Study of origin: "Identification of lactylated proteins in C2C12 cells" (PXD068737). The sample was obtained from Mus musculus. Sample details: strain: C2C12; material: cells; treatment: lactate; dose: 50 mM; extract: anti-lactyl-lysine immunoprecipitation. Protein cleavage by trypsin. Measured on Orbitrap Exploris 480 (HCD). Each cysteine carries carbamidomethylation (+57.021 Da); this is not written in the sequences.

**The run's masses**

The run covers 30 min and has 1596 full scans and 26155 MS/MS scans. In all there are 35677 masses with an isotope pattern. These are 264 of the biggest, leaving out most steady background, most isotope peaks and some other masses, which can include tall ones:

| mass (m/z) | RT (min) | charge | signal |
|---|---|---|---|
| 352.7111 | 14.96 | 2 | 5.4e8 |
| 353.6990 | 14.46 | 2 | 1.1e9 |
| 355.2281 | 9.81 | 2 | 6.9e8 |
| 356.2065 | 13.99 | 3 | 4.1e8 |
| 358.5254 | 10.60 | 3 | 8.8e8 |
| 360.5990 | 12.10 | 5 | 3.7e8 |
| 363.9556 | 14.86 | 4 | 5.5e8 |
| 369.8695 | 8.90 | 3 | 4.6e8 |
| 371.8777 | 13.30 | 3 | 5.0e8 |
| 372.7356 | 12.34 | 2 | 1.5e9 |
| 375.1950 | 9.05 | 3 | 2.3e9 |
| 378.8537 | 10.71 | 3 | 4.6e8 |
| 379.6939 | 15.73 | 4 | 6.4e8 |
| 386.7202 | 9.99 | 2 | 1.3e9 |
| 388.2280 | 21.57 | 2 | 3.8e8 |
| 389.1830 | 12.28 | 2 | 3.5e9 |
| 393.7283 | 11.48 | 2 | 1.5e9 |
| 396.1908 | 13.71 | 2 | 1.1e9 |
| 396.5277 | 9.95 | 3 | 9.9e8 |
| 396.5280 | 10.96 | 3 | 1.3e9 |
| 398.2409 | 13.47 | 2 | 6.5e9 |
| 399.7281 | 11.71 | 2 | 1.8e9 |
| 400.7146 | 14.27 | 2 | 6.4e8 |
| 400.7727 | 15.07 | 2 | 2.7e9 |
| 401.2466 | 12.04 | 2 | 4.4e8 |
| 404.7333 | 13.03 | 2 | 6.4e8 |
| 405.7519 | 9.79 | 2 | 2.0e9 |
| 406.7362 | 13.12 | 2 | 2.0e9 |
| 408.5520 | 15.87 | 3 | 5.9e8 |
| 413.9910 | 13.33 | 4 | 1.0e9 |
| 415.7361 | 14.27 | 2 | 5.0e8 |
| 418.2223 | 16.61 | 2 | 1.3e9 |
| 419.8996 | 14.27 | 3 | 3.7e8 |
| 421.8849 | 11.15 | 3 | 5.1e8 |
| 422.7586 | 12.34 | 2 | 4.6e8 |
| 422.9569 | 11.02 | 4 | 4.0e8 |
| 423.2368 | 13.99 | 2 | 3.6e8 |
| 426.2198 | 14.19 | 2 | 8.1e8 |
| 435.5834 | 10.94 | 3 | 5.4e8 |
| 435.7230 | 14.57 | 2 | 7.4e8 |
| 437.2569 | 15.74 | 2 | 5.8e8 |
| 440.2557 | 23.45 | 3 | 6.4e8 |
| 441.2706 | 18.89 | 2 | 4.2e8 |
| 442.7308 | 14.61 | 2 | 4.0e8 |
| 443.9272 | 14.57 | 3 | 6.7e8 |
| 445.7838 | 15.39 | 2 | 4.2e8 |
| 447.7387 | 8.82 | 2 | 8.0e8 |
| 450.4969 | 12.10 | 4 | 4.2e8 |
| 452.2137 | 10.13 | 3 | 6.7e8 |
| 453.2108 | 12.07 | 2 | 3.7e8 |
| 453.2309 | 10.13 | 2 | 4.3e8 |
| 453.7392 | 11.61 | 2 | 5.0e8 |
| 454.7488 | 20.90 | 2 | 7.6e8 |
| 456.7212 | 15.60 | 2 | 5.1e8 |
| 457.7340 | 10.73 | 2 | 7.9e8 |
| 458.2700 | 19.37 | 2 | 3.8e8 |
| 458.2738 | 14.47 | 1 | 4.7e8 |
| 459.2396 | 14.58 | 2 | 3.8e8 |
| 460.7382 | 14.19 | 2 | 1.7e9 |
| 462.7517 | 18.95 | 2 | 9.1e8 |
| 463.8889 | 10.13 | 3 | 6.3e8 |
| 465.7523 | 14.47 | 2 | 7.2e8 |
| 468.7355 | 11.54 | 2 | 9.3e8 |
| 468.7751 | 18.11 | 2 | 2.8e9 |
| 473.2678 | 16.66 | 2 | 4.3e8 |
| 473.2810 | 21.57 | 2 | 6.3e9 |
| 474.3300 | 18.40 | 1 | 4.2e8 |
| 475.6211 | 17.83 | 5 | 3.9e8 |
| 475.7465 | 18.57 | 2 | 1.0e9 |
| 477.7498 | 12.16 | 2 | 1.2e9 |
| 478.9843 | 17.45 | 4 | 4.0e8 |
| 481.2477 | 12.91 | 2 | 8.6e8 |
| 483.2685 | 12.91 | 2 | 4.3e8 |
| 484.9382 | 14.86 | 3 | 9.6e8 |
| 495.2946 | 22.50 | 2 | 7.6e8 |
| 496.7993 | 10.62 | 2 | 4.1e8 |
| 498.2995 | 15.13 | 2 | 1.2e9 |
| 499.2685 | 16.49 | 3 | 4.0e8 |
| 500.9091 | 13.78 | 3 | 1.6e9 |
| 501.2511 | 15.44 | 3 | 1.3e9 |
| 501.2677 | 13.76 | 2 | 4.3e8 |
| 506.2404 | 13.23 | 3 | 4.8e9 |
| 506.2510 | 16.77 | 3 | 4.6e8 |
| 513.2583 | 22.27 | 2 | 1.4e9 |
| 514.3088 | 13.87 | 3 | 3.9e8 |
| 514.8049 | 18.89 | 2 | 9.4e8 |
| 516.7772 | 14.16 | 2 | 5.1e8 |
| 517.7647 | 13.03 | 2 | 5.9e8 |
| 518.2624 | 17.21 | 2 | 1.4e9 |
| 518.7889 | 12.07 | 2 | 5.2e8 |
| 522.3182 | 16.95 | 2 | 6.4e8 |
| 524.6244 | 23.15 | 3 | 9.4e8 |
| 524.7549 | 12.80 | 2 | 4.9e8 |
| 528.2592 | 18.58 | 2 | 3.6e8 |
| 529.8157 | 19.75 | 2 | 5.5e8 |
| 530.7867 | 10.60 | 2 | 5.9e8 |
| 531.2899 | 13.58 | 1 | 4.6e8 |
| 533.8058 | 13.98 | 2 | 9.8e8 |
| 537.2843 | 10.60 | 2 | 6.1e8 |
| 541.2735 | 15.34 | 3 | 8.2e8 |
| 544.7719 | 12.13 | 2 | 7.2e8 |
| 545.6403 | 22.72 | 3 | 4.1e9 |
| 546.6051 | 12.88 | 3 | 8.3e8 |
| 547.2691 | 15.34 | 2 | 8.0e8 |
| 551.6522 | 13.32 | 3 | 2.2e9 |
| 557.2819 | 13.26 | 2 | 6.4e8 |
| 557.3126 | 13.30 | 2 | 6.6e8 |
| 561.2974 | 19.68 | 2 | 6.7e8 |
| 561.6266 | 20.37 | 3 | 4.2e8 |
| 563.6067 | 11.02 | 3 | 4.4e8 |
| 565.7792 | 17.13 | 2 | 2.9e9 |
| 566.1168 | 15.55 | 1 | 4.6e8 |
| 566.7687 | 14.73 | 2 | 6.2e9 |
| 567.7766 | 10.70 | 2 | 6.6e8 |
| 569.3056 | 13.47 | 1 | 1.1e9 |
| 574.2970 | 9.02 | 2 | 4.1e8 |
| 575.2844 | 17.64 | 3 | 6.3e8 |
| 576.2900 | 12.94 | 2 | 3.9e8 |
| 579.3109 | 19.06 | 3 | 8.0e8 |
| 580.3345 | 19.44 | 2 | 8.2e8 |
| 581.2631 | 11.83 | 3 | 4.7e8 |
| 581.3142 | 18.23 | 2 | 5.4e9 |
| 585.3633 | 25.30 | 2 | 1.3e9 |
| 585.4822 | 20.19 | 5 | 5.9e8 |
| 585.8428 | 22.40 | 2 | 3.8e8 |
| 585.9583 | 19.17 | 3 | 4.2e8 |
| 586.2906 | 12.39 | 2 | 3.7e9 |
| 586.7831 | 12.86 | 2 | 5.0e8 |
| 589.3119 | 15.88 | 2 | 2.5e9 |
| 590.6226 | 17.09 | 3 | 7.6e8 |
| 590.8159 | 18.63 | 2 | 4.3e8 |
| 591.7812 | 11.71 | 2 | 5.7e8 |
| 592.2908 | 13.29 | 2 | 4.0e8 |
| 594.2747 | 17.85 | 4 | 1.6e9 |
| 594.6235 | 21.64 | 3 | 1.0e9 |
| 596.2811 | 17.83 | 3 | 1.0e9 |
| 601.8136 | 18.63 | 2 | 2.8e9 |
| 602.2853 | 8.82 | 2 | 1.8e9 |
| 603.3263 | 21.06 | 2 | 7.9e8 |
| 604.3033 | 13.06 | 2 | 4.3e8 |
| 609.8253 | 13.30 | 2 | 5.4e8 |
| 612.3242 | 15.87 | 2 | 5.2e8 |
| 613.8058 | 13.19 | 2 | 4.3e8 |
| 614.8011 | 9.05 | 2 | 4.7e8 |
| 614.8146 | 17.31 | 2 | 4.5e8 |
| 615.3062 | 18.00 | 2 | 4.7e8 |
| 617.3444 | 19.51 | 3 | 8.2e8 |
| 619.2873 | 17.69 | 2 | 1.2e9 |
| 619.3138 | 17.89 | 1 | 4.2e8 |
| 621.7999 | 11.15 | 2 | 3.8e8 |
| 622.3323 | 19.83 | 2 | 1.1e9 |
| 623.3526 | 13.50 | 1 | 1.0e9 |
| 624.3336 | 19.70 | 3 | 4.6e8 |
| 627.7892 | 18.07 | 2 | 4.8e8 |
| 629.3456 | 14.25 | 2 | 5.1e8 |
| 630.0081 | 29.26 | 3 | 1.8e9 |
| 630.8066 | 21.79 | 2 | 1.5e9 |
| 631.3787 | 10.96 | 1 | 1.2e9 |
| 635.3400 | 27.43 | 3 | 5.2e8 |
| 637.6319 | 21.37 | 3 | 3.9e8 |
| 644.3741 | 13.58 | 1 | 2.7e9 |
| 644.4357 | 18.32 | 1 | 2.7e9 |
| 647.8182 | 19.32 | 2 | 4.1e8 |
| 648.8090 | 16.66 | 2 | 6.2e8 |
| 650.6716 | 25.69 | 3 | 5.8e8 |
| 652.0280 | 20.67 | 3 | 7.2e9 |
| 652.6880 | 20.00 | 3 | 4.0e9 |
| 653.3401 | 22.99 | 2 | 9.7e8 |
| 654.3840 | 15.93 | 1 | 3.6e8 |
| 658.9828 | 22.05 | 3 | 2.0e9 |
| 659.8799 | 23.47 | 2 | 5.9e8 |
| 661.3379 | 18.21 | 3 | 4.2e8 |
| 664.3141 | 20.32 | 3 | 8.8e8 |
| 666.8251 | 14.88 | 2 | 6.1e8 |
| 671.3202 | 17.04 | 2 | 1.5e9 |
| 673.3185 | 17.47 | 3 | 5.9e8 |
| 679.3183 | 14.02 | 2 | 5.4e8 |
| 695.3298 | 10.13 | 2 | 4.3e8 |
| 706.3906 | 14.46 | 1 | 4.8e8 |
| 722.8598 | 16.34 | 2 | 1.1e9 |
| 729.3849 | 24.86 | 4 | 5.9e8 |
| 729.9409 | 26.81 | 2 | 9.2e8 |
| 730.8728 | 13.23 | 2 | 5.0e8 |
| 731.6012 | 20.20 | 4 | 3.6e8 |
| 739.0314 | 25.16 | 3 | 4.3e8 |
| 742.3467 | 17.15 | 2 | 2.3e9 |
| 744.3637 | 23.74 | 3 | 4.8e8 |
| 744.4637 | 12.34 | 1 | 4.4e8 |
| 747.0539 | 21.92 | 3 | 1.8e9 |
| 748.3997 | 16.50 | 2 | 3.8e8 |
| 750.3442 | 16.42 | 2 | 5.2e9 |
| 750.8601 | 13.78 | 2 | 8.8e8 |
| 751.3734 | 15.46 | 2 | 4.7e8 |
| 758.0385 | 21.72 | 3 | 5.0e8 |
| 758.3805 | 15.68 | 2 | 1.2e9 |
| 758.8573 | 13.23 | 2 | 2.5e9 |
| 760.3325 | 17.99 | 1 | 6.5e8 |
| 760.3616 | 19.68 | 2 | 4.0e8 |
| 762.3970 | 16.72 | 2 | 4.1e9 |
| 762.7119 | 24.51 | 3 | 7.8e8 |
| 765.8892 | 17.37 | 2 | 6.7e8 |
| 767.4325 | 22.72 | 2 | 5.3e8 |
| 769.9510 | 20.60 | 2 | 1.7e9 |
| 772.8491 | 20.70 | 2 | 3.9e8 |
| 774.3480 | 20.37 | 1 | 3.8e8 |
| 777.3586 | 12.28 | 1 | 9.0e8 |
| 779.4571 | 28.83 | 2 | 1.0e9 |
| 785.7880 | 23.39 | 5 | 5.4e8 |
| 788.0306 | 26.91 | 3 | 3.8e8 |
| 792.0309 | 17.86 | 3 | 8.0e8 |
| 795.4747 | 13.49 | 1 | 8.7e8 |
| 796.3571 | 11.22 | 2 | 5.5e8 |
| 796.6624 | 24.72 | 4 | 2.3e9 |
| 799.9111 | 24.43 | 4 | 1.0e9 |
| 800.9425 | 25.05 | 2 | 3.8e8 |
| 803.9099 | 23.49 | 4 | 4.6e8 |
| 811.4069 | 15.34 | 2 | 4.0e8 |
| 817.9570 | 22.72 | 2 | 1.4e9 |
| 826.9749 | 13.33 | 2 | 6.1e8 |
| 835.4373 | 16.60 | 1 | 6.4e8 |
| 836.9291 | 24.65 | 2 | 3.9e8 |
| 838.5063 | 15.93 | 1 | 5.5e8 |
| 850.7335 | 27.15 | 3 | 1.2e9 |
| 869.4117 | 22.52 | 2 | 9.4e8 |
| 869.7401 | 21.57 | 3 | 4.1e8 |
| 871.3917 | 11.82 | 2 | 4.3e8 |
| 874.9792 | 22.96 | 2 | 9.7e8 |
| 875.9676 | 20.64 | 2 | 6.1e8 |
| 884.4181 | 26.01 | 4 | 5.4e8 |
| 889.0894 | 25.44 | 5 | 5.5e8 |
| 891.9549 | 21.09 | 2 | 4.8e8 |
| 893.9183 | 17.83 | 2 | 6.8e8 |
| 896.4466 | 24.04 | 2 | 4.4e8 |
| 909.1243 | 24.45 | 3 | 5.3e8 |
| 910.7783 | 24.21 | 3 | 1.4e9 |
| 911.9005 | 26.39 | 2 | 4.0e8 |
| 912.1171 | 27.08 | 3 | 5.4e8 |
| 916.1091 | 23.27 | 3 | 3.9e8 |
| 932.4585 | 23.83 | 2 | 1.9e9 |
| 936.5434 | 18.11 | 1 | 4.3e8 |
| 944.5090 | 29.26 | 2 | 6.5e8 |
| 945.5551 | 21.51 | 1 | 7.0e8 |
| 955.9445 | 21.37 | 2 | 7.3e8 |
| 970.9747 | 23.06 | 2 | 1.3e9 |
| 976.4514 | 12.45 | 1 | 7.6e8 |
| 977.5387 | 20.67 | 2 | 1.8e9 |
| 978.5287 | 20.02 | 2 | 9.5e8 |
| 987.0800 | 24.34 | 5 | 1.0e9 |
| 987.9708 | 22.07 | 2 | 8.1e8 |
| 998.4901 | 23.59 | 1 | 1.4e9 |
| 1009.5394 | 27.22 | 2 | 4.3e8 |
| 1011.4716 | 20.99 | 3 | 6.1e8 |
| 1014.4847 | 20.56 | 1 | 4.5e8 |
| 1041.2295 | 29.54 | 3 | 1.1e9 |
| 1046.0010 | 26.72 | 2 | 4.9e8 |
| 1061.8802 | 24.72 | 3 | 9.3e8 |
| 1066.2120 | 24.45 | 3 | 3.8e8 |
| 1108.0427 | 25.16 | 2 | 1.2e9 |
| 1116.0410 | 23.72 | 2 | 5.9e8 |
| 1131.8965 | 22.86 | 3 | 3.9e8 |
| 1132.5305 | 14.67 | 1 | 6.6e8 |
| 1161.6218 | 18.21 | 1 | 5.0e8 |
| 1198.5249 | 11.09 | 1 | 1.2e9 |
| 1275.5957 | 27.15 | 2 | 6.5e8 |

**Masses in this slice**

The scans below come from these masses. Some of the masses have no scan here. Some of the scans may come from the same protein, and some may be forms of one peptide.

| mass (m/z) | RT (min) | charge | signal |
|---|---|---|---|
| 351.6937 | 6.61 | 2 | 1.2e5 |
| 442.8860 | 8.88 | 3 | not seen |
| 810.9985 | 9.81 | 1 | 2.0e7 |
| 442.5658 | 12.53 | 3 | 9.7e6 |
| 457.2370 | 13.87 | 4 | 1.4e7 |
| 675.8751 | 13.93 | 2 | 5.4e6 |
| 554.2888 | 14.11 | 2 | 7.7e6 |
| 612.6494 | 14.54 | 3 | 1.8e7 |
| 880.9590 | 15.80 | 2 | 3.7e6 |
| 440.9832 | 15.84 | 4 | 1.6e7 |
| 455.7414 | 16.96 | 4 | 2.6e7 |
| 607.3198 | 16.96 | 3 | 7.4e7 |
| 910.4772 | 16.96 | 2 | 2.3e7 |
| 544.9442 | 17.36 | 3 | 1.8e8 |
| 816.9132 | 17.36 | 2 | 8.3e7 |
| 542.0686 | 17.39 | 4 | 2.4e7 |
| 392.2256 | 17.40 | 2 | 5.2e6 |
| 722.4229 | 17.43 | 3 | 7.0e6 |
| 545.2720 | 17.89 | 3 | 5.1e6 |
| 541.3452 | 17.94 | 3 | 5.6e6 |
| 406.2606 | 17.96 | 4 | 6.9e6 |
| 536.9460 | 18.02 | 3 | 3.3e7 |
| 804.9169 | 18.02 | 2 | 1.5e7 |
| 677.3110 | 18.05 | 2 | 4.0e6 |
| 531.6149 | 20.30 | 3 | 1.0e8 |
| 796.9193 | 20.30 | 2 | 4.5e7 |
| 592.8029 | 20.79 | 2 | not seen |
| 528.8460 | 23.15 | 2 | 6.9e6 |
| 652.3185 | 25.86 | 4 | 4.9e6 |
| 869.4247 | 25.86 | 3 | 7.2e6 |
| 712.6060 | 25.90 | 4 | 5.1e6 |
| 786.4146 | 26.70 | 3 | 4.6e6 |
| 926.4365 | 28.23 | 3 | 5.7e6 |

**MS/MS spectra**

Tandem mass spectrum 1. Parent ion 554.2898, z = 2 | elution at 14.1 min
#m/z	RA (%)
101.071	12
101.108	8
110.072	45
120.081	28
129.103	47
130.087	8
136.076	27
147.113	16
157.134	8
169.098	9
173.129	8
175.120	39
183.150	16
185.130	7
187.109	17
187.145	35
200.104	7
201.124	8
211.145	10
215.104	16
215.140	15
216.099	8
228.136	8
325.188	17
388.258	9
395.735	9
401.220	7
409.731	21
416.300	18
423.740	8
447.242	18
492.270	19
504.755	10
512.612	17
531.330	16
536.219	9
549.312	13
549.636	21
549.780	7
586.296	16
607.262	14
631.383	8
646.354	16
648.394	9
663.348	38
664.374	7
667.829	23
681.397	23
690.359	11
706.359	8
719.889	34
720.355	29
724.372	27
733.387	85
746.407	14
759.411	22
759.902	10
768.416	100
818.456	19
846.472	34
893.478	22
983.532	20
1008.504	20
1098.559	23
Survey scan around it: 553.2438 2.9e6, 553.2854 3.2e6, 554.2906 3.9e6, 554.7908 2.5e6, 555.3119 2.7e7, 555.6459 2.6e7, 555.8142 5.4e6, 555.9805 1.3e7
Putative peptide: VDFDDIQKK, probability 0.90
Fragment ions: 147.113 [y1], 631.383 [y5], 746.407 [y6], 893.478 [y7], 447.242 [y7^2+], 1008.504 [y8], 504.755 [y8^2+], 215.104 [b2], 129.103 [y1-H2O], 130.087 [y1-NH3], 187.109 [a2], 101.071 [imm. Q], 101.108 [imm. K], 120.081 [imm. F]

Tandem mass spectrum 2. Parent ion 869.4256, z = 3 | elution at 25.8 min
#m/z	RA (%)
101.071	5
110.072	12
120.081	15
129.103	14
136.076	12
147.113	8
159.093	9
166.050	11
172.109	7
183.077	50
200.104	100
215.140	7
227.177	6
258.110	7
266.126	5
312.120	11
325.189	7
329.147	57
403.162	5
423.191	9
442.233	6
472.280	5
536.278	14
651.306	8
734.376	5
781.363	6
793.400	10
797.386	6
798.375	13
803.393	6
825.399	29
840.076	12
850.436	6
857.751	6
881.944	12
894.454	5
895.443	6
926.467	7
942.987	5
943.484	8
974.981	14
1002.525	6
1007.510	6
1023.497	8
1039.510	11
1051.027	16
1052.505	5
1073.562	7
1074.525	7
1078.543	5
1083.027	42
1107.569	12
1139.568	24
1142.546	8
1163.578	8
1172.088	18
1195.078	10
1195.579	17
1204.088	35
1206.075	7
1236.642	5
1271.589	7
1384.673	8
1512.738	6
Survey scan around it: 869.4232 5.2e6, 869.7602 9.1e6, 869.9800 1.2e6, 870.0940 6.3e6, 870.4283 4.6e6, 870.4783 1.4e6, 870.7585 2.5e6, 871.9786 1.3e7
Putative peptide: AQELSEWIHQLESEKFDLM[+15.9949]EK, probability 0.99
Fragment ions: 147.113 [y1], 423.191 [y3], 536.278 [y4], 651.306 [y5], 798.375 [y6], 926.467 [y7], 1142.546 [y9], 1271.589 [y10], 1384.673 [y11], 1512.738 [y12], 825.399 [y13^2+], 881.944 [y14^2+], 974.981 [y15^2+], 1039.510 [y16^2+], 1083.027 [y17^2+], 1139.568 [y18^2+], 1204.088 [y19^2+], 200.104 [b2], 329.147 [b3], 442.233 [b4], 129.103 [y1-H2O], 472.280 [y4-CH4SO], 734.376 [y6-CH4SO], 1078.543 [y9-CH4SO], 793.400 [y13-CH4SO^2+], 942.987 [y15-CH4SO^2+], 1007.510 [y16-CH4SO^2+], 1051.027 [y17-CH4SO^2+], 1107.569 [y18-CH4SO^2+], 1172.088 [y19-CH4SO^2+], 1195.078 [y19-H2O^2+], 1195.579 [y19-NH3^2+], 183.077 [b2-NH3], 312.120 [b3-NH3], 172.109 [a2], 258.110 [int QE], 266.126 [int HQ], 403.162 [int SEW], 101.071 [imm. Q], 110.072 [imm. H], 120.081 [imm. F], 159.093 [imm. W], 943.484 [y15-CH4SO^2+ 13C]

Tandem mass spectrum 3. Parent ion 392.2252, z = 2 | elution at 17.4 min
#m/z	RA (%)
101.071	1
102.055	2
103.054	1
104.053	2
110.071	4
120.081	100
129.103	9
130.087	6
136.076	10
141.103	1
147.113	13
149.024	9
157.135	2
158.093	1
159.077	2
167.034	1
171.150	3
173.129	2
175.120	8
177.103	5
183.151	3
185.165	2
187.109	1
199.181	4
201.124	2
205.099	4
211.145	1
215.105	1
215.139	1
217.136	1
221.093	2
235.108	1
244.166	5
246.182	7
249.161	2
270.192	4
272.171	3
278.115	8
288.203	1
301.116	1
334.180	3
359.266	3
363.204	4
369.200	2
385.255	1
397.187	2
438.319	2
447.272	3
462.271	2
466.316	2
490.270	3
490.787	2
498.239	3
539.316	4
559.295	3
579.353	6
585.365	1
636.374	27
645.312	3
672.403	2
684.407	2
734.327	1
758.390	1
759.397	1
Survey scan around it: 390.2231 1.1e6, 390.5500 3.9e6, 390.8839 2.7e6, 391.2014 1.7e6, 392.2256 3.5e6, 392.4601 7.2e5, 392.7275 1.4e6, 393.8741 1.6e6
Putative peptide: FGGYLVK, probability 0.95
Fragment ions: 147.113 [y1], 246.182 [y2], 359.266 [y3], 579.353 [y5], 636.374 [y6], 205.099 [b2], 129.103 [y1-H2O], 130.087 [y1-NH3], 177.103 [a2], 221.093 [int GY], 278.115 [int GGY], 120.081 [imm. F], 136.076 [imm. Y]

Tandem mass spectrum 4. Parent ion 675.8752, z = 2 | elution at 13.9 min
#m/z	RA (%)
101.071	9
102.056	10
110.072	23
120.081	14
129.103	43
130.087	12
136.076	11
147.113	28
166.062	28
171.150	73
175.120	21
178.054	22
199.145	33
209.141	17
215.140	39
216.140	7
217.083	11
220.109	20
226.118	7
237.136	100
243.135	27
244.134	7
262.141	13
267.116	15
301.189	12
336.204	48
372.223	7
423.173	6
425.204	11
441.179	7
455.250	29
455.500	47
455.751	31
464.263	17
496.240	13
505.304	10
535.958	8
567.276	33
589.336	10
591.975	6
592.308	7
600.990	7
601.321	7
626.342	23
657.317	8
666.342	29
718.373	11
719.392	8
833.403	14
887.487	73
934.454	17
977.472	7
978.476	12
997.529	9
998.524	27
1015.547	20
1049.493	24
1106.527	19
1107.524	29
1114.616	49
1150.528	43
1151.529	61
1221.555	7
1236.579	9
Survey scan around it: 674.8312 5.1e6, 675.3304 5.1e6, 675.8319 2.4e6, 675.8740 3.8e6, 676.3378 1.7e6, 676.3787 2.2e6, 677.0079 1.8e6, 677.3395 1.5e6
Putative peptide: VHVQPAVDTSGIK, probability 0.99
Fragment ions: 147.113 [y1], 505.304 [y5], 719.392 [y7], 887.487 [y9], 1015.547 [y10], 1114.616 [y11], 626.342 [y12^2+], 237.136 [b2], 336.204 [b3], 464.263 [b4], 129.103 [y1-H2O], 130.087 [y1-NH3], 997.529 [y10-H2O], 998.524 [y10-NH3], 209.141 [a2], 101.071 [imm. Q], 110.072 [imm. H]
Likely co-fragmented peptide: VVTDTDETELAR, 2+, precursor 674.84. Ions: 175.120 [y1], 199.145 [b2], 589.336 [y5], 718.373 [y6], 833.403 [y7], 934.454 [y8], 1150.528 [y10]

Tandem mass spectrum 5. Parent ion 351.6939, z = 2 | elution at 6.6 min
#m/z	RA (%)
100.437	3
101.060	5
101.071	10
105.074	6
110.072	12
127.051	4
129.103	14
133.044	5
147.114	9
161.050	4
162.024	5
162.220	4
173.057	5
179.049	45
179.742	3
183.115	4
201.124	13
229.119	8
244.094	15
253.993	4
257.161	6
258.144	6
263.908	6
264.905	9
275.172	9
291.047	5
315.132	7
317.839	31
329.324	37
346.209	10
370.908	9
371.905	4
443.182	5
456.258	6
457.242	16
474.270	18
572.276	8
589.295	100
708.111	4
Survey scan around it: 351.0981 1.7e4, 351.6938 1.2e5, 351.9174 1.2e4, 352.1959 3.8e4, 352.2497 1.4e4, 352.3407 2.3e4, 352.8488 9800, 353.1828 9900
Putative peptide: unknown

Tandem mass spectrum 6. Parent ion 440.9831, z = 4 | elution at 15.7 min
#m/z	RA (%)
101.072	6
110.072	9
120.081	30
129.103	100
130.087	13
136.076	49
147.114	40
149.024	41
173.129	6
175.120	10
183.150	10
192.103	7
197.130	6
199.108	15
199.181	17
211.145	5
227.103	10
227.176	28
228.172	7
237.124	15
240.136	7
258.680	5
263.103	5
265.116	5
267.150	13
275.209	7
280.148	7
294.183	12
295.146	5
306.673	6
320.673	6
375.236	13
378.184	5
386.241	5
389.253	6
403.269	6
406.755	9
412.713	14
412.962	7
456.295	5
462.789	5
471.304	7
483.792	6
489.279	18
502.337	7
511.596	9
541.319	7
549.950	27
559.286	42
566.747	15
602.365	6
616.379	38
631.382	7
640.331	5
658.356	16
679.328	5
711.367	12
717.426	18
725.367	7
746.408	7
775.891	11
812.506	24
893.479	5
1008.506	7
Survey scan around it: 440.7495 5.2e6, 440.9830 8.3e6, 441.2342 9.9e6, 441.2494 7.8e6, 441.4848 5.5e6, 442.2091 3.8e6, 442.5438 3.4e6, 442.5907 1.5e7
Against scan 1, the neutral mass is about 653.34 Da heavier. Recurring here: scan 1's y1, y5, y6, y7 and y8.
Putative peptide: IPEGEKVDFDDIQKK, probability 0.99
Fragment ions: 147.114 [y1], 275.209 [y2], 403.269 [y3], 258.680 [y4^2+], 631.382 [y5], 746.408 [y6], 893.479 [y7], 1008.506 [y8], 711.367 [y12^2+], 775.891 [y13^2+], 549.950 [y14^3+], 412.713 [y14^4+], 211.145 [b2], 129.103 [y1-H2O], 130.087 [y1-NH3], 386.241 [y3-NH3], 183.150 [a2], 640.331 [int PEGEKV], 101.072 [imm. Q], 120.081 [imm. F], 412.962 [y14^4+ 13C]

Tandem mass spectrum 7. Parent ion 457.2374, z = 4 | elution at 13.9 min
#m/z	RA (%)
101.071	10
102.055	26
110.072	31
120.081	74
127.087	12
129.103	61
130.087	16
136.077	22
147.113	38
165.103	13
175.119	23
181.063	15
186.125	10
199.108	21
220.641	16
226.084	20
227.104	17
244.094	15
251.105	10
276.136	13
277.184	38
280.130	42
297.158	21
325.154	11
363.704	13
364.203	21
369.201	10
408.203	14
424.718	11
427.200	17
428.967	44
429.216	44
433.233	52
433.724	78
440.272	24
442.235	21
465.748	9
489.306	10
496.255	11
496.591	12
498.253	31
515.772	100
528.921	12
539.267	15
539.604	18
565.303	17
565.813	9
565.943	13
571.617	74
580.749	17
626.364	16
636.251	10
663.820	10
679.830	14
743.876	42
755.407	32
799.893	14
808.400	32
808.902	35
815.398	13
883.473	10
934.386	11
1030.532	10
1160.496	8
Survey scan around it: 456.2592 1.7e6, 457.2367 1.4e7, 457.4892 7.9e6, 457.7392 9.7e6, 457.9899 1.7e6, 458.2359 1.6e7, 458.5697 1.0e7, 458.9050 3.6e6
Putative peptide: IPEGERVDFDDIHRK, probability 0.99
Fragment ions: 147.113 [y1], 440.272 [y3], 220.641 [y3^2+], 277.184 [y4^2+], 465.748 [y7^2+], 743.876 [y12^2+], 496.255 [y12^3+], 808.400 [y13^2+], 539.267 [y13^3+], 571.617 [y14^3+], 428.967 [y14^4+], 129.103 [y1-H2O], 130.087 [y1-NH3], 799.893 [y13-NH3^2+], 102.055 [imm. E], 110.072 [imm. H], 120.081 [imm. F], 429.216 [y14^4+ 13C], 496.591 [y12^3+ 13C], 539.604 [y13^3+ 13C], 808.902 [y13^2+ 13C]

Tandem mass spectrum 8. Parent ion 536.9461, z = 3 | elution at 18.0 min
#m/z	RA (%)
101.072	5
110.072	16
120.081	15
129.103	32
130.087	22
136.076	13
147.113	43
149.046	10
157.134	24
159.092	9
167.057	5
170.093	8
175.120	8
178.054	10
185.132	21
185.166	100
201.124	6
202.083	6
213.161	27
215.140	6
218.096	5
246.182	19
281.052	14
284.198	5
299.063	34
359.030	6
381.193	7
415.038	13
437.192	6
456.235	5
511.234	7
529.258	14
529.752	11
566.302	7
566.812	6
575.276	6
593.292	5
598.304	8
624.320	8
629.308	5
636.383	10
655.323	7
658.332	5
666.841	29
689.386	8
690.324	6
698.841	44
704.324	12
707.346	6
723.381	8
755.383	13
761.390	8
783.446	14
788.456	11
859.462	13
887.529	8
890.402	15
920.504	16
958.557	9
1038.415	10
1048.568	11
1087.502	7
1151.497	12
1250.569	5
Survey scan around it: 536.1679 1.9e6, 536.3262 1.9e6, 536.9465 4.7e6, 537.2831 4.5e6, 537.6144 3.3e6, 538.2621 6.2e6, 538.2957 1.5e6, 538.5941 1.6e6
Putative peptide: VLSNM[+15.9949]GAHFGGYLVK, probability 0.99
Fragment ions: 147.113 [y1], 246.182 [y2], 783.446 [y7], 920.504 [y8], 1048.568 [y10], 598.304 [y11^2+], 655.323 [y12^2+], 698.841 [y13^2+], 755.383 [y14^2+], 213.161 [b2], 1087.502 [b11], 1250.569 [b12], 129.103 [y1-H2O], 130.087 [y1-NH3], 566.302 [y11-CH4SO^2+], 666.841 [y13-CH4SO^2+], 690.324 [y13-NH3^2+], 723.381 [y14-CH4SO^2+], 185.166 [a2], 201.124 [int LS], 202.083 [int SN], 110.072 [imm. H], 120.081 [imm. F], 136.076 [imm. Y]

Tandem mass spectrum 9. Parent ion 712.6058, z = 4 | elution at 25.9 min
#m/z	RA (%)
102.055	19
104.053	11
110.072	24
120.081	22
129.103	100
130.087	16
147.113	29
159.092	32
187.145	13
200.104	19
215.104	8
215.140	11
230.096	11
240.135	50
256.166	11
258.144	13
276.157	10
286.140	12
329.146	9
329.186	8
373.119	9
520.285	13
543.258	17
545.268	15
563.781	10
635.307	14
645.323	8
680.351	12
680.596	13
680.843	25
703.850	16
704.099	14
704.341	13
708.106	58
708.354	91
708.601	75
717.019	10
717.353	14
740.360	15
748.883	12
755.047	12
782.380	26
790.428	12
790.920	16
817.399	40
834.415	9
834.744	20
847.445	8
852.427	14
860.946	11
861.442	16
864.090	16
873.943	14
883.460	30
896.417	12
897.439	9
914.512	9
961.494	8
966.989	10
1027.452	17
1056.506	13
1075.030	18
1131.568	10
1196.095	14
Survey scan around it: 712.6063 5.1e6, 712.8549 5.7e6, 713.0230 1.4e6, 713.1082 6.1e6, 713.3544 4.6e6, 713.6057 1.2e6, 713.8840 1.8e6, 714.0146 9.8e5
Putative peptide: EKAQELSEWIHQLESEKFDLMEK, probability 0.99
Fragment ions: 147.113 [y1], 276.157 [y2], 520.285 [y4], 635.307 [y5], 782.380 [y6], 563.781 [y9^2+], 748.883 [y12^2+], 817.399 [y13^2+], 545.268 [y13^3+], 873.943 [y14^2+], 966.989 [y15^2+], 1075.030 [y17^2+], 717.019 [y17^3+], 1131.568 [y18^2+], 1196.095 [y19^2+], 864.090 [y21^3+], 258.144 [b2], 329.186 [b3], 740.360 [b12^2+], 861.442 [b14^2+], 129.103 [y1-H2O], 130.087 [y1-NH3], 240.135 [b2-H2O], 897.439 [b8-H2O], 852.427 [b14-H2O^2+], 896.417 [b15-NH3^2+], 102.055 [a1], 708.106 [precursor-H2O^4+], 708.354 [precursor-NH3^4+], 200.104 [int AQ], 329.146 [int AQE], 104.053 [imm. M], 110.072 [imm. H], 120.081 [imm. F], 159.092 [imm. W], 708.601 [precursor-NH3^4+ 13C], 717.353 [y17^3+ 13C]

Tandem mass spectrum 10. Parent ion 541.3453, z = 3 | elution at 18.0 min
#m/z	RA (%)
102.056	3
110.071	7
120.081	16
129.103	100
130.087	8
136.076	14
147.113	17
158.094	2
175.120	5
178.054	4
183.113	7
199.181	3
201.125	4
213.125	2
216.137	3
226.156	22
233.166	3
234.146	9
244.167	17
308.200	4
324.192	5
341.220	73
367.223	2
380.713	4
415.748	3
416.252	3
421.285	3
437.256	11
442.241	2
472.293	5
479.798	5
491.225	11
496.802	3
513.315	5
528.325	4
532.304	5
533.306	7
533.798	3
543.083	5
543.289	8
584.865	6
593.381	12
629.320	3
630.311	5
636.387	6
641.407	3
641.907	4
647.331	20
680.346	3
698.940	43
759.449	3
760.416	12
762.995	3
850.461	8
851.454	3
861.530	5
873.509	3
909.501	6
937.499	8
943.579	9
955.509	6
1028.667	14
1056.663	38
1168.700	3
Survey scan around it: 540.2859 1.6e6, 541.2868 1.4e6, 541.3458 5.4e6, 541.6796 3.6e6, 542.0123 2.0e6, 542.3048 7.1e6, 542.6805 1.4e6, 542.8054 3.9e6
Putative peptide: PKPSRPVVPPLIPPK, probability 0.99
Fragment ions: 147.113 [y1], 244.167 [y2], 341.220 [y3], 698.940 [y13^2+], 762.995 [y14^2+], 226.156 [b2], 861.530 [b8], 479.798 [b9^2+], 528.325 [b10^2+], 584.865 [b11^2+], 641.407 [b12^2+], 129.103 [y1-H2O], 130.087 [y1-NH3], 324.192 [y3-NH3], 308.200 [int PPL], 421.285 [int PPLI], 636.387 [int PSRPVV], 641.907 [b12^2+ 13C]

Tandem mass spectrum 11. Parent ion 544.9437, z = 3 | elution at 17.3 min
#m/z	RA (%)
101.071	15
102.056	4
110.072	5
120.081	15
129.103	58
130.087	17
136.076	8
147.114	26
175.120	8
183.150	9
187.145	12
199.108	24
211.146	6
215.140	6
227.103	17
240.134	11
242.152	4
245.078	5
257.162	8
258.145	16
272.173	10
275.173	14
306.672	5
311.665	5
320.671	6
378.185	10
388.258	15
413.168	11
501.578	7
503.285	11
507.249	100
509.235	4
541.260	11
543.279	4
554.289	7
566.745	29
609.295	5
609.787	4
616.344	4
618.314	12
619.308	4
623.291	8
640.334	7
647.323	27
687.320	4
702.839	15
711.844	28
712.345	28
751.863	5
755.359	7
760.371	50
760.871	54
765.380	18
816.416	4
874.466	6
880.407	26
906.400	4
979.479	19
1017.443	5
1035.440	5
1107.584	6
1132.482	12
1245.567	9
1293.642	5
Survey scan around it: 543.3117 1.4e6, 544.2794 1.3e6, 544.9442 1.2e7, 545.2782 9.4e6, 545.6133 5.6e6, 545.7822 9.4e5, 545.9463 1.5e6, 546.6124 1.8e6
Relative to scan 6, this peptide measures about 128.09 Da lighter. Recurring here: scan 6's b2 and y1. Moved by the same mass: that scan's y3 to 275.173 (y2 here), y5 to 503.285 (y4 here), y6 to 618.314 (y5 here), y7 to 765.380 (y6 here), y8 to 880.407 (y7 here).
Putative peptide: IPEGEKVDFDDIQK, probability 0.99
Fragment ions: 147.114 [y1], 275.173 [y2], 388.258 [y3], 503.285 [y4], 618.314 [y5], 765.380 [y6], 880.407 [y7], 979.479 [y8], 1107.584 [y9], 554.289 [y9^2+], 1293.642 [y11], 647.323 [y11^2+], 711.844 [y12^2+], 760.371 [y13^2+], 507.249 [y13^3+], 211.146 [b2], 1245.567 [b11], 623.291 [b11^2+], 129.103 [y1-H2O], 130.087 [y1-NH3], 257.162 [y2-H2O], 258.145 [y2-NH3], 702.839 [y12-H2O^2+], 751.863 [y13-NH3^2+], 183.150 [a2], 199.108 [int PE-CO], 227.103 [int PE], 242.152 [int IQ], 413.168 [int PEGE], 541.260 [int PEGEK], 640.334 [int PEGEKV], 101.071 [imm. Q], 102.056 [imm. E], 120.081 [imm. F], 712.345 [y12^2+ 13C], 760.871 [y13^2+ 13C]

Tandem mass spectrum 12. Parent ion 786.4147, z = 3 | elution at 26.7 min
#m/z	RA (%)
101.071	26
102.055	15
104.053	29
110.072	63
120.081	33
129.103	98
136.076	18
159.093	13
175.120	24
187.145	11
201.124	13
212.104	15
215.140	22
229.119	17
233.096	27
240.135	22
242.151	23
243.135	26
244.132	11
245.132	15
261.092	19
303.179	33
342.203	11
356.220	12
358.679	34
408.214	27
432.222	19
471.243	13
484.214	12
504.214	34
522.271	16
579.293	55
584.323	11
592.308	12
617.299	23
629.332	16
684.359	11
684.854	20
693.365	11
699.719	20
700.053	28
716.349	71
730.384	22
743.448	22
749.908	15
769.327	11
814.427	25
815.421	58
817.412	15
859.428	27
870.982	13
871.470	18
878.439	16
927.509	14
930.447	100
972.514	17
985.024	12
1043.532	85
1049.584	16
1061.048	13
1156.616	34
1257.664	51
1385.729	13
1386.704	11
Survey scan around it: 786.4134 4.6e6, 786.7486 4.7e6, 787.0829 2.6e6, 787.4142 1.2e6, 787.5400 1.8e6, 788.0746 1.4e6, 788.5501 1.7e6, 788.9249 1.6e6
Putative peptide: MEKDLLELQTLIDVHFEQR, probability 0.99
Fragment ions: 175.120 [y1], 303.179 [y2], 432.222 [y3], 579.293 [y4], 716.349 [y5], 358.679 [y5^2+], 815.421 [y6], 408.214 [y6^2+], 930.447 [y7], 1043.532 [y8], 522.271 [y8^2+], 1156.616 [y9], 1257.664 [y10], 629.332 [y10^2+], 1385.729 [y11], 693.365 [y11^2+], 749.908 [y12^2+], 814.427 [y13^2+], 927.509 [y15^2+], 985.024 [y16^2+], 699.719 [y17^3+], 261.092 [b2], 504.214 [b4], 617.299 [b5], 730.384 [b6], 859.428 [b7], 972.514 [b8], 684.359 [y11-H2O^2+], 684.854 [y11-NH3^2+], 592.308 [b10-H2O^2+], 233.096 [a2], 187.145 [int TL-CO], 201.124 [int DL-CO], 215.140 [int TL], 229.119 [int DL], 242.151 [int LQ], 243.135 [int LE], 244.132 [int KD], 342.203 [int DLL], 356.220 [int LLE], 101.071 [imm. Q], 102.055 [imm. E], 104.053 [imm. M], 110.072 [imm. H], 120.081 [imm. F], 700.053 [y17^3+ 13C]

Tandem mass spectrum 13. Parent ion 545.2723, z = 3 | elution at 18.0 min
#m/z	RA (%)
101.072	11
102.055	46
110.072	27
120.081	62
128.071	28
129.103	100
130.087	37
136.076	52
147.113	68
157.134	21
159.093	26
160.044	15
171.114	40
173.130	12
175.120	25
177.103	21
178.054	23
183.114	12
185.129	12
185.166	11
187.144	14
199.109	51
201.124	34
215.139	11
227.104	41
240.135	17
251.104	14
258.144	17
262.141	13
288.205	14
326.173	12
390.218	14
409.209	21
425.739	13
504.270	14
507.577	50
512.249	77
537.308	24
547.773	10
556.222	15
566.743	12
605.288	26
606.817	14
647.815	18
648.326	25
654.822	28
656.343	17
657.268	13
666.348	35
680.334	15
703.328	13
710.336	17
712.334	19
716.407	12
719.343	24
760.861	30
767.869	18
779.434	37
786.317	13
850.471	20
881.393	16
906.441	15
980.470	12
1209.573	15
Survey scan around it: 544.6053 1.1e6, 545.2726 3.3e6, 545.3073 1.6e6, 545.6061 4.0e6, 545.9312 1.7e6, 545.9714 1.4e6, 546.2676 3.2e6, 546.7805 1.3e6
Compared with scan 11, this peptide measures about 0.99 Da heavier. The peaks in common include that scan's y1. Shifted by that mass, divided by the ion's charge: scan 11's y4 to 504.270, y7 to 881.393, y8 to 980.470, y11^2+ to 647.815, y12^2+ to 712.334.
Putative peptide: IPEGEKVDFDDIQ[+0.9840]K, probability 0.95
Fragment ions: 147.113 [y1], 504.270 [y4], 881.393 [y7], 980.470 [y8], 647.815 [y11^2+], 712.334 [y12^2+], 760.861 [y13^2+], 507.577 [y13^3+], 129.103 [y1-H2O], 130.087 [y1-NH3], 258.144 [y2-H2O], 703.328 [y12-H2O^2+], 102.055 [imm. E], 120.081 [imm. F]

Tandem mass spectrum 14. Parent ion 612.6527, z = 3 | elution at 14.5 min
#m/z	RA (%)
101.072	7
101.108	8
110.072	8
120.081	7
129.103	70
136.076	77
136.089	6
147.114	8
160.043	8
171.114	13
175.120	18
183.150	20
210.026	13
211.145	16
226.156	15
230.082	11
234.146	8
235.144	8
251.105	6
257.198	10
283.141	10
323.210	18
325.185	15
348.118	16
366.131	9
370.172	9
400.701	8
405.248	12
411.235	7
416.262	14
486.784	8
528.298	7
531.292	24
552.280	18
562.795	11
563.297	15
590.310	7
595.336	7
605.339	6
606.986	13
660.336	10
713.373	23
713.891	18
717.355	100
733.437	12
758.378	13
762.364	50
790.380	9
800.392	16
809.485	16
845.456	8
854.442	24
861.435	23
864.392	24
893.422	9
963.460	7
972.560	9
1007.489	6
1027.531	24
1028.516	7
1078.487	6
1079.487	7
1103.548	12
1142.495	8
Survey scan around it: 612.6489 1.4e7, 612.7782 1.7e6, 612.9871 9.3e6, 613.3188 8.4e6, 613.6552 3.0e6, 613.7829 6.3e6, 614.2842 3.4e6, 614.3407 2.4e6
Putative peptide: KKPLNIDYM[+15.9949]GEDQLR, probability 0.99
Fragment ions: 175.120 [y1], 416.262 [y3], 531.292 [y4], 660.336 [y5], 717.355 [y6], 864.392 [y7], 1142.495 [y9], 790.380 [y13^2+], 257.198 [b2], 129.103 [b2^2+], 809.485 [b7], 405.248 [b7^2+], 972.560 [b8], 486.784 [b8^2+], 800.392 [y7-CH4SO], 963.460 [y8-CH4SO], 1078.487 [y9-CH4SO], 758.378 [y13-CH4SO^2+], 101.108 [a1], 183.150 [int PL-CO], 211.145 [int PL], 226.156 [int KP], 101.072 [imm. Q], 136.076 [imm. Y], 1079.487 [y9-CH4SO 13C]

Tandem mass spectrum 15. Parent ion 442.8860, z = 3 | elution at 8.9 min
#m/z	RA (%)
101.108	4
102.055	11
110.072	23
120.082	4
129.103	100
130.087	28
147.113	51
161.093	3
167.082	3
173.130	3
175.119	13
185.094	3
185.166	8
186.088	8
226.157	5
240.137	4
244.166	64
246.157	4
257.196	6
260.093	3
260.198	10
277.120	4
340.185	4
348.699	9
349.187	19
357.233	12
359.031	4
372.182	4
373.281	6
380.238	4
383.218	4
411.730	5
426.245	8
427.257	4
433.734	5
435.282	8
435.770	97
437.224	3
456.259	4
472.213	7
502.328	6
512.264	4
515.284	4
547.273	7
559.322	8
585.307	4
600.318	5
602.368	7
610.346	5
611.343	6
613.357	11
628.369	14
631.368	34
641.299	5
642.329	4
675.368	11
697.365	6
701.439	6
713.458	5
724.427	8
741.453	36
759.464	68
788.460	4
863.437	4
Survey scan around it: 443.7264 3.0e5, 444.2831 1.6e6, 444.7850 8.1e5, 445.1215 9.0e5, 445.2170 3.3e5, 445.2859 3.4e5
Putative peptide: TTEIPGSEEHAR, probability 0.90
Fragment ions: 175.119 [y1], 246.157 [y2], 383.218 [y3], 512.264 [y4], 641.299 [y5], 185.094 [b2-H2O], 102.055 [imm. E], 110.072 [imm. H]

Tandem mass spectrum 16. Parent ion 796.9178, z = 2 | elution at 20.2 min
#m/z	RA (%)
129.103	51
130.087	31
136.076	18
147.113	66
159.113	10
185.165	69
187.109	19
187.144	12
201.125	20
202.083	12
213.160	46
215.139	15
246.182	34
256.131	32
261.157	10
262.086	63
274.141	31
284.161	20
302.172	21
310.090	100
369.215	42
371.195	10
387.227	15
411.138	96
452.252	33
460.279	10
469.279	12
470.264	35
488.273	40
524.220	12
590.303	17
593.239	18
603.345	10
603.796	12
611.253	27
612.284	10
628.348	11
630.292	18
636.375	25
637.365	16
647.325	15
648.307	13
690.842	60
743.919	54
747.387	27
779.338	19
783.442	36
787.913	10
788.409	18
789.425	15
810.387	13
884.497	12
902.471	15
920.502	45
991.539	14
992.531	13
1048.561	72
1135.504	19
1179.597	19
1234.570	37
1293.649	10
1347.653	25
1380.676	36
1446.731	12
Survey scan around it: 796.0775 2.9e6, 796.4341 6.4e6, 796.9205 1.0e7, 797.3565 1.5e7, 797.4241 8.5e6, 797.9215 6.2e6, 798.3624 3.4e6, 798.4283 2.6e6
Compared with scan 8, the neutral mass is about 16.00 Da lighter. Shared peaks include scan 8's b2, y1, y2, y7, y8 and y10. Shifted by that mass, divided by the ion's charge: scan 8's b12 to 1234.570, y11^2+ to 590.303, y12^2+ to 647.325, y13^2+ to 690.842, y14^2+ to 747.387.
Putative peptide: VLSNMGAHFGGYLVK, probability 0.99
Fragment ions: 147.113 [y1], 246.182 [y2], 636.375 [y6], 783.442 [y7], 920.502 [y8], 991.539 [y9], 1048.561 [y10], 1179.597 [y11], 590.303 [y11^2+], 1293.649 [y12], 647.325 [y12^2+], 1380.676 [y13], 690.842 [y13^2+], 747.387 [y14^2+], 213.160 [b2], 1234.570 [b12], 1347.653 [b13], 1446.731 [b14], 129.103 [y1-H2O], 130.087 [y1-NH3], 185.165 [a2], 787.913 [precursor-H2O^2+], 788.409 [precursor-NH3^2+], 201.125 [int LS], 202.083 [int SN], 136.076 [imm. Y]

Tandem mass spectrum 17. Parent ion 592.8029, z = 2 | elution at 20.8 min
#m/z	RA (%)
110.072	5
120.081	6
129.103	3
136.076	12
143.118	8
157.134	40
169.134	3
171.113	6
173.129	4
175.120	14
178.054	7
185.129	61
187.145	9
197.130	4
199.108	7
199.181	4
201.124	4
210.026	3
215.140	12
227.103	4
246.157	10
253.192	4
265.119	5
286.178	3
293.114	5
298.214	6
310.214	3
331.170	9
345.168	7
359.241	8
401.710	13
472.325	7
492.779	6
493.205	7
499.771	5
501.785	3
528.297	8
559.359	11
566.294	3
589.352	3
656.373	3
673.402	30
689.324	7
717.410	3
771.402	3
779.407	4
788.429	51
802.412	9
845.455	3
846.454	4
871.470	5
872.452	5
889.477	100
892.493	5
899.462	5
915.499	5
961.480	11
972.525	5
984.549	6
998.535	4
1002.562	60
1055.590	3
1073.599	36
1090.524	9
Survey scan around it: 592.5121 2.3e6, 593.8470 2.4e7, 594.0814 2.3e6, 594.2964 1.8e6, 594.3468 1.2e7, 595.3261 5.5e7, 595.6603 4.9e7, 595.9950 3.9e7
Putative peptide: YEINVLYN[+0.9840]R, probability 0.35
Fragment ions: 175.120 [y1], 566.294 [y4], 779.407 [y6], 892.493 [y7], 293.114 [b2], 265.119 [a2], 136.076 [imm. Y]

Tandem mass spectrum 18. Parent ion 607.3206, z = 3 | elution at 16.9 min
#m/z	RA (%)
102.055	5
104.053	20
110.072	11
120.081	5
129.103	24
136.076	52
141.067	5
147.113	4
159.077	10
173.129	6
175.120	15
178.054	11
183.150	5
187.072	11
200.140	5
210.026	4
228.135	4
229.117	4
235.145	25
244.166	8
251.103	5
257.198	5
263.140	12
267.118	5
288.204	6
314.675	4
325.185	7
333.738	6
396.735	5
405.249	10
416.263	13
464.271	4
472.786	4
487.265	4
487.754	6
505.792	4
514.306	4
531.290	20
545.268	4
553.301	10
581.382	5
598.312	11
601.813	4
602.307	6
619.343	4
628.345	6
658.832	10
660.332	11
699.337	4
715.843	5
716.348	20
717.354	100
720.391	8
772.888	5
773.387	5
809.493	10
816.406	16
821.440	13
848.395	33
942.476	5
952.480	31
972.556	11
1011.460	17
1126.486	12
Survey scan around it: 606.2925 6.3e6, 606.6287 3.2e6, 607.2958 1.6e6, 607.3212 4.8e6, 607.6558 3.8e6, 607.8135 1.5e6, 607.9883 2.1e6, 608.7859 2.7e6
Against scan 14, the neutral mass is about 16.00 Da lighter. Recurring here: scan 14's b7, b7^2+, b8, y1, y3, y4, y5 and y6. Moved by the same mass: scan 14's y7 to 848.395, y9 to 1126.486.
Putative peptide: KKPLNIDYMGEDQLR, probability 0.99
Fragment ions: 175.120 [y1], 288.204 [y2], 416.263 [y3], 531.290 [y4], 660.332 [y5], 717.354 [y6], 848.395 [y7], 1011.460 [y8], 1126.486 [y9], 257.198 [b2], 129.103 [b2^2+], 581.382 [b5], 809.493 [b7], 405.249 [b7^2+], 972.556 [b8], 396.735 [b7-NH3^2+], 159.077 [int GE-CO], 187.072 [int GE], 200.140 [int LN-CO], 228.135 [int LN], 229.117 [int ID], 553.301 [int PLNID], 102.055 [imm. E], 104.053 [imm. M], 136.076 [imm. Y]

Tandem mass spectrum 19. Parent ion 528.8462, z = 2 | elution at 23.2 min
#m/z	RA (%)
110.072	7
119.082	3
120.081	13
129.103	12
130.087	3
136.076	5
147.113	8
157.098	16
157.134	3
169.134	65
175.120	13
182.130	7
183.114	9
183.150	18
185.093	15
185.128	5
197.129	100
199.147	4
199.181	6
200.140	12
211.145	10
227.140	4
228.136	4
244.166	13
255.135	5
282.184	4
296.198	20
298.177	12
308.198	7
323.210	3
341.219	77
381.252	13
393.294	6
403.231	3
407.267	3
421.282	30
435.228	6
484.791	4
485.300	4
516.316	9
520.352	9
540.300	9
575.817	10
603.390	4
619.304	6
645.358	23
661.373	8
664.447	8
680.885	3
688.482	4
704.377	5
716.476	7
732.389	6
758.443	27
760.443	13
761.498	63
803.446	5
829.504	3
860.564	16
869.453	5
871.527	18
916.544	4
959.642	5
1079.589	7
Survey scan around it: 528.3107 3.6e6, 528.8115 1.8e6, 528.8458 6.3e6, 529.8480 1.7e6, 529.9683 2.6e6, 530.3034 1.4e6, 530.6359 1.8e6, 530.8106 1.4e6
Compared with scan 10, the neutral mass is about 565.34 Da lighter. Shared peaks include that scan's y1, y2 and y3. Shifted by that mass: that scan's b8 to 296.198 (b3 here).
Putative peptide: PVVPPLIPPK, probability 0.99
Fragment ions: 147.113 [y1], 244.166 [y2], 341.219 [y3], 664.447 [y6], 761.498 [y7], 381.252 [y7^2+], 860.564 [y8], 959.642 [y9], 197.129 [b2], 296.198 [b3], 603.390 [b6], 716.476 [b7], 129.103 [y1-H2O], 130.087 [y1-NH3], 227.140 [y2-NH3], 323.210 [y3-H2O], 169.134 [a2], 688.482 [a7], 183.150 [int PL-CO], 199.147 [int VV], 211.145 [int PL], 308.198 [int PPL], 407.267 [int VPPL], 421.282 [int PPLI]

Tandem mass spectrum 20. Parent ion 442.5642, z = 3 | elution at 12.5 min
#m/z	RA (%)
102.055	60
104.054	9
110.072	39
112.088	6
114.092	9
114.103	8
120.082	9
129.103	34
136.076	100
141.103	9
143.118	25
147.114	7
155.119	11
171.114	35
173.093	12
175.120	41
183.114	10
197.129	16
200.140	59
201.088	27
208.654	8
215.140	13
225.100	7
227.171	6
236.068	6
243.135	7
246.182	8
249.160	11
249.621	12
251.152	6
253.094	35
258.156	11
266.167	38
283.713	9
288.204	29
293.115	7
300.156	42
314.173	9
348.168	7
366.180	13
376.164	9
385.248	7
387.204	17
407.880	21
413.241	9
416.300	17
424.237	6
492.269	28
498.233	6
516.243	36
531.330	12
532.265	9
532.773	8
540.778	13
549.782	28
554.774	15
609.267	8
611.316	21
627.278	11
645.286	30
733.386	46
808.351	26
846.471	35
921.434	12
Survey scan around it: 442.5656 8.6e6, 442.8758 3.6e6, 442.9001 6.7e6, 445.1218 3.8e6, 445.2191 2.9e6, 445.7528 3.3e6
Putative peptide: NIDHLSDDKLR, probability 0.99
Fragment ions: 175.120 [y1], 288.204 [y2], 416.300 [y3], 208.654 [y3^2+], 531.330 [y4], 266.167 [y4^2+], 733.386 [y6], 846.471 [y7], 492.269 [y8^2+], 549.782 [y9^2+], 540.778 [y9-H2O^2+], 200.140 [a2], 366.180 [int IDH], 110.072 [imm. H], 112.088 [imm. R-NH3]

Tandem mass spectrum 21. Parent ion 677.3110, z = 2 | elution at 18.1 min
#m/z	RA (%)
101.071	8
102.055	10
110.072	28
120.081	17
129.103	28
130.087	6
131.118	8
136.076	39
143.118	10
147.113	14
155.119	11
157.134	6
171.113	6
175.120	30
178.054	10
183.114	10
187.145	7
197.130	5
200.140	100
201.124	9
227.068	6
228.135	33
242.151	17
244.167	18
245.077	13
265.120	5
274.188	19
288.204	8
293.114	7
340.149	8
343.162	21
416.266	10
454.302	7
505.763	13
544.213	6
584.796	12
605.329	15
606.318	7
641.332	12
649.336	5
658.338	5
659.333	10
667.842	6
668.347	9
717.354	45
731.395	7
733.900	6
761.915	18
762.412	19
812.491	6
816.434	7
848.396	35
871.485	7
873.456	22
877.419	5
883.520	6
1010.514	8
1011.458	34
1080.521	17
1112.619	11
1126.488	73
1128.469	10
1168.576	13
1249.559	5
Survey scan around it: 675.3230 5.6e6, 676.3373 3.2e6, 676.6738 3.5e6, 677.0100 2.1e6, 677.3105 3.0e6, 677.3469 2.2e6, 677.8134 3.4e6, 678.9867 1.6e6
Relative to scan 18, the neutral mass is about 466.33 Da lighter. Shared peaks include that scan's y1, y2, y3, y6, y7, y8 and y9. Shifted by that mass: that scan's b7 to 343.162 (b3 here).
Putative peptide: NIDYMGEDQLR, probability 0.99
Fragment ions: 175.120 [y1], 288.204 [y2], 416.266 [y3], 717.354 [y6], 848.396 [y7], 1011.458 [y8], 1126.488 [y9], 228.135 [b2], 343.162 [b3], 200.140 [a2], 227.068 [int ED-H2O], 242.151 [int QL], 245.077 [int ED], 101.071 [imm. Q], 102.055 [imm. E], 136.076 [imm. Y]

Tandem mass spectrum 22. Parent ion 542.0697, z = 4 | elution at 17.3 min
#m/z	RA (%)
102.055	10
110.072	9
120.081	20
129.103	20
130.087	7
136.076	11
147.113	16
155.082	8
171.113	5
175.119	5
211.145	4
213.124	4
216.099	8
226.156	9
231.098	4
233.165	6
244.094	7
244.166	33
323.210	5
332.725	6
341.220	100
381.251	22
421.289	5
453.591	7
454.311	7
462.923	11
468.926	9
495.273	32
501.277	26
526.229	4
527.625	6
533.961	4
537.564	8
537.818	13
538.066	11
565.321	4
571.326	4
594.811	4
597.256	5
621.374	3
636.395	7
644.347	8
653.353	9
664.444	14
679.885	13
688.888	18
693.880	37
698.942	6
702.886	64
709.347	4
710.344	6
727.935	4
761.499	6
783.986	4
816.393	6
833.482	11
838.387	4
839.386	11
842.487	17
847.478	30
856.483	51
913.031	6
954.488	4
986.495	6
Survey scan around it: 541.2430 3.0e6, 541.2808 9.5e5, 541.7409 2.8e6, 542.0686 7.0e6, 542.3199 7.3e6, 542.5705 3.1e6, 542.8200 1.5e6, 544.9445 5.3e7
Against scan 10, the neutral mass is about 543.24 Da heavier. Shared peaks include that scan's y1, y2, y3 and y13^2+. Moved by the same mass, divided by the ion's charge: that scan's b11^2+ to 856.483 (b15^2+ here), b12^2+ to 913.031 (b16^2+ here).
Putative peptide: EEERPKPSRPVVPPLIPPK, probability 0.99
Fragment ions: 147.113 [y1], 244.166 [y2], 341.220 [y3], 171.113 [y3^2+], 664.444 [y6], 332.725 [y6^2+], 761.499 [y7], 381.251 [y7^2+], 698.942 [y13^2+], 636.395 [y17^3+], 653.353 [b11^2+], 702.886 [b12^2+], 468.926 [b12^3+], 501.277 [b13^3+], 856.483 [b15^2+], 571.326 [b15^3+], 913.031 [b16^2+], 129.103 [y1-H2O], 130.087 [y1-NH3], 226.156 [y2-H2O], 323.210 [y3-H2O], 526.229 [b4-H2O], 594.811 [b10-H2O^2+], 644.347 [b11-H2O^2+], 693.880 [b12-H2O^2+], 847.478 [b15-H2O^2+], 102.055 [a1], 231.098 [a2], 537.564 [precursor-H2O^4+], 537.818 [precursor-NH3^4+], 211.145 [int PL], 538.066 [precursor-NH3^4+ 13C]

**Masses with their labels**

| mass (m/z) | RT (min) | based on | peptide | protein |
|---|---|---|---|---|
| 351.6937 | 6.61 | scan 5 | not assigned | - |
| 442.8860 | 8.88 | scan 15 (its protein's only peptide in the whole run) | TTEIPGSEEHAR | Fam170a (rests on one peptide) |
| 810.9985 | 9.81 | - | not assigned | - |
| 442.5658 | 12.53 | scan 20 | NIDHLSDDKLR | Tnnt3 |
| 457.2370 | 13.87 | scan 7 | IPEGERVDFDDIHRK | Tnnt1 |
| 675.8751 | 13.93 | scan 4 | VHVQPAVDTSGIK | Flnc |
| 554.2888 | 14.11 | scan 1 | VDFDDIQKK | Tnnt3 |
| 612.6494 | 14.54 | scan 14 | KKPLNIDYM[+15.9949]GEDQLR | Tnnt1 |
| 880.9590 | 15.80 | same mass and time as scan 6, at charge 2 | IPEGEKVDFDDIQKK | Tnnt3 |
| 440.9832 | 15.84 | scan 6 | IPEGEKVDFDDIQKK | Tnnt3 |
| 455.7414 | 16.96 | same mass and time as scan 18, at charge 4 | KKPLNIDYMGEDQLR | Tnnt1 |
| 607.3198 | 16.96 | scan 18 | KKPLNIDYMGEDQLR | Tnnt1 |
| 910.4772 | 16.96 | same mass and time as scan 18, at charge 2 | KKPLNIDYMGEDQLR | Tnnt1 |
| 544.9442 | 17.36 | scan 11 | IPEGEKVDFDDIQK | Tnnt3 |
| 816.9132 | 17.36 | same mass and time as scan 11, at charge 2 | IPEGEKVDFDDIQK | Tnnt3 |
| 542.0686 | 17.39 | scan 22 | EEERPKPSRPVVPPLIPPK | Tnnt1 |
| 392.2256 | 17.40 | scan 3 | FGGYLVK | Tnnt1 |
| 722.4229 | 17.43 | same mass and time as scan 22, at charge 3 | EEERPKPSRPVVPPLIPPK | Tnnt1 |
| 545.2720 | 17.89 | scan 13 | IPEGEKVDFDDIQ[+0.9840]K | Tnnt3 |
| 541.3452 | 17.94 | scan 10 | PKPSRPVVPPLIPPK | Tnnt1 |
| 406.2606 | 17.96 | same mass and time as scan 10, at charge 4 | PKPSRPVVPPLIPPK | Tnnt1 |
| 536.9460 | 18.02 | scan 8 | VLSNM[+15.9949]GAHFGGYLVK | Tnnt1 |
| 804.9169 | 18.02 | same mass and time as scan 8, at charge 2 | VLSNM[+15.9949]GAHFGGYLVK | Tnnt1 |
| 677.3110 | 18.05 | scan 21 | NIDYMGEDQLR | Tnnt1 |
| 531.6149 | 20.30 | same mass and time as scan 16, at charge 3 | VLSNMGAHFGGYLVK | Tnnt1 |
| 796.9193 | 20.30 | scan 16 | VLSNMGAHFGGYLVK | Tnnt1 |
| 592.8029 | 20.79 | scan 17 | YEINVLYN[+0.9840]R (only a guess) | Tnnt1, if the peptide is right |
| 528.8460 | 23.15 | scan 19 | PVVPPLIPPK | Tnnt1 |
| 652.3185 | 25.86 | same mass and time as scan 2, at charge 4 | AQELSEWIHQLESEKFDLM[+15.9949]EK | Tnnt1 |
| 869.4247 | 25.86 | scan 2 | AQELSEWIHQLESEKFDLM[+15.9949]EK | Tnnt1 |
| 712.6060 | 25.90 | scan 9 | EKAQELSEWIHQLESEKFDLMEK | Tnnt1 |
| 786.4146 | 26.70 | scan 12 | MEKDLLELQTLIDVHFEQR | Tnnt1 |
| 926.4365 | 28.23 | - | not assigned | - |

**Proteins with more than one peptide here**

- Scans 1, 6, 11, 13 and 20: 4 peptides of Troponin T, fast skeletal muscle (Tnnt3, Q9QZ47). These scans cover residues 62-76 and 201-211 of its 272 residues.
- Scans 2, 3, 7, 8, 9, 10, 12, 14, 16, 18, 19, 21 and 22: 11 peptides of Troponin T, slow skeletal muscle (Tnnt1, O88346). These scans cover residues 36-69, 71-89, 153-167 and 190-227 of its 262 residues. Scan 17 may belong here too.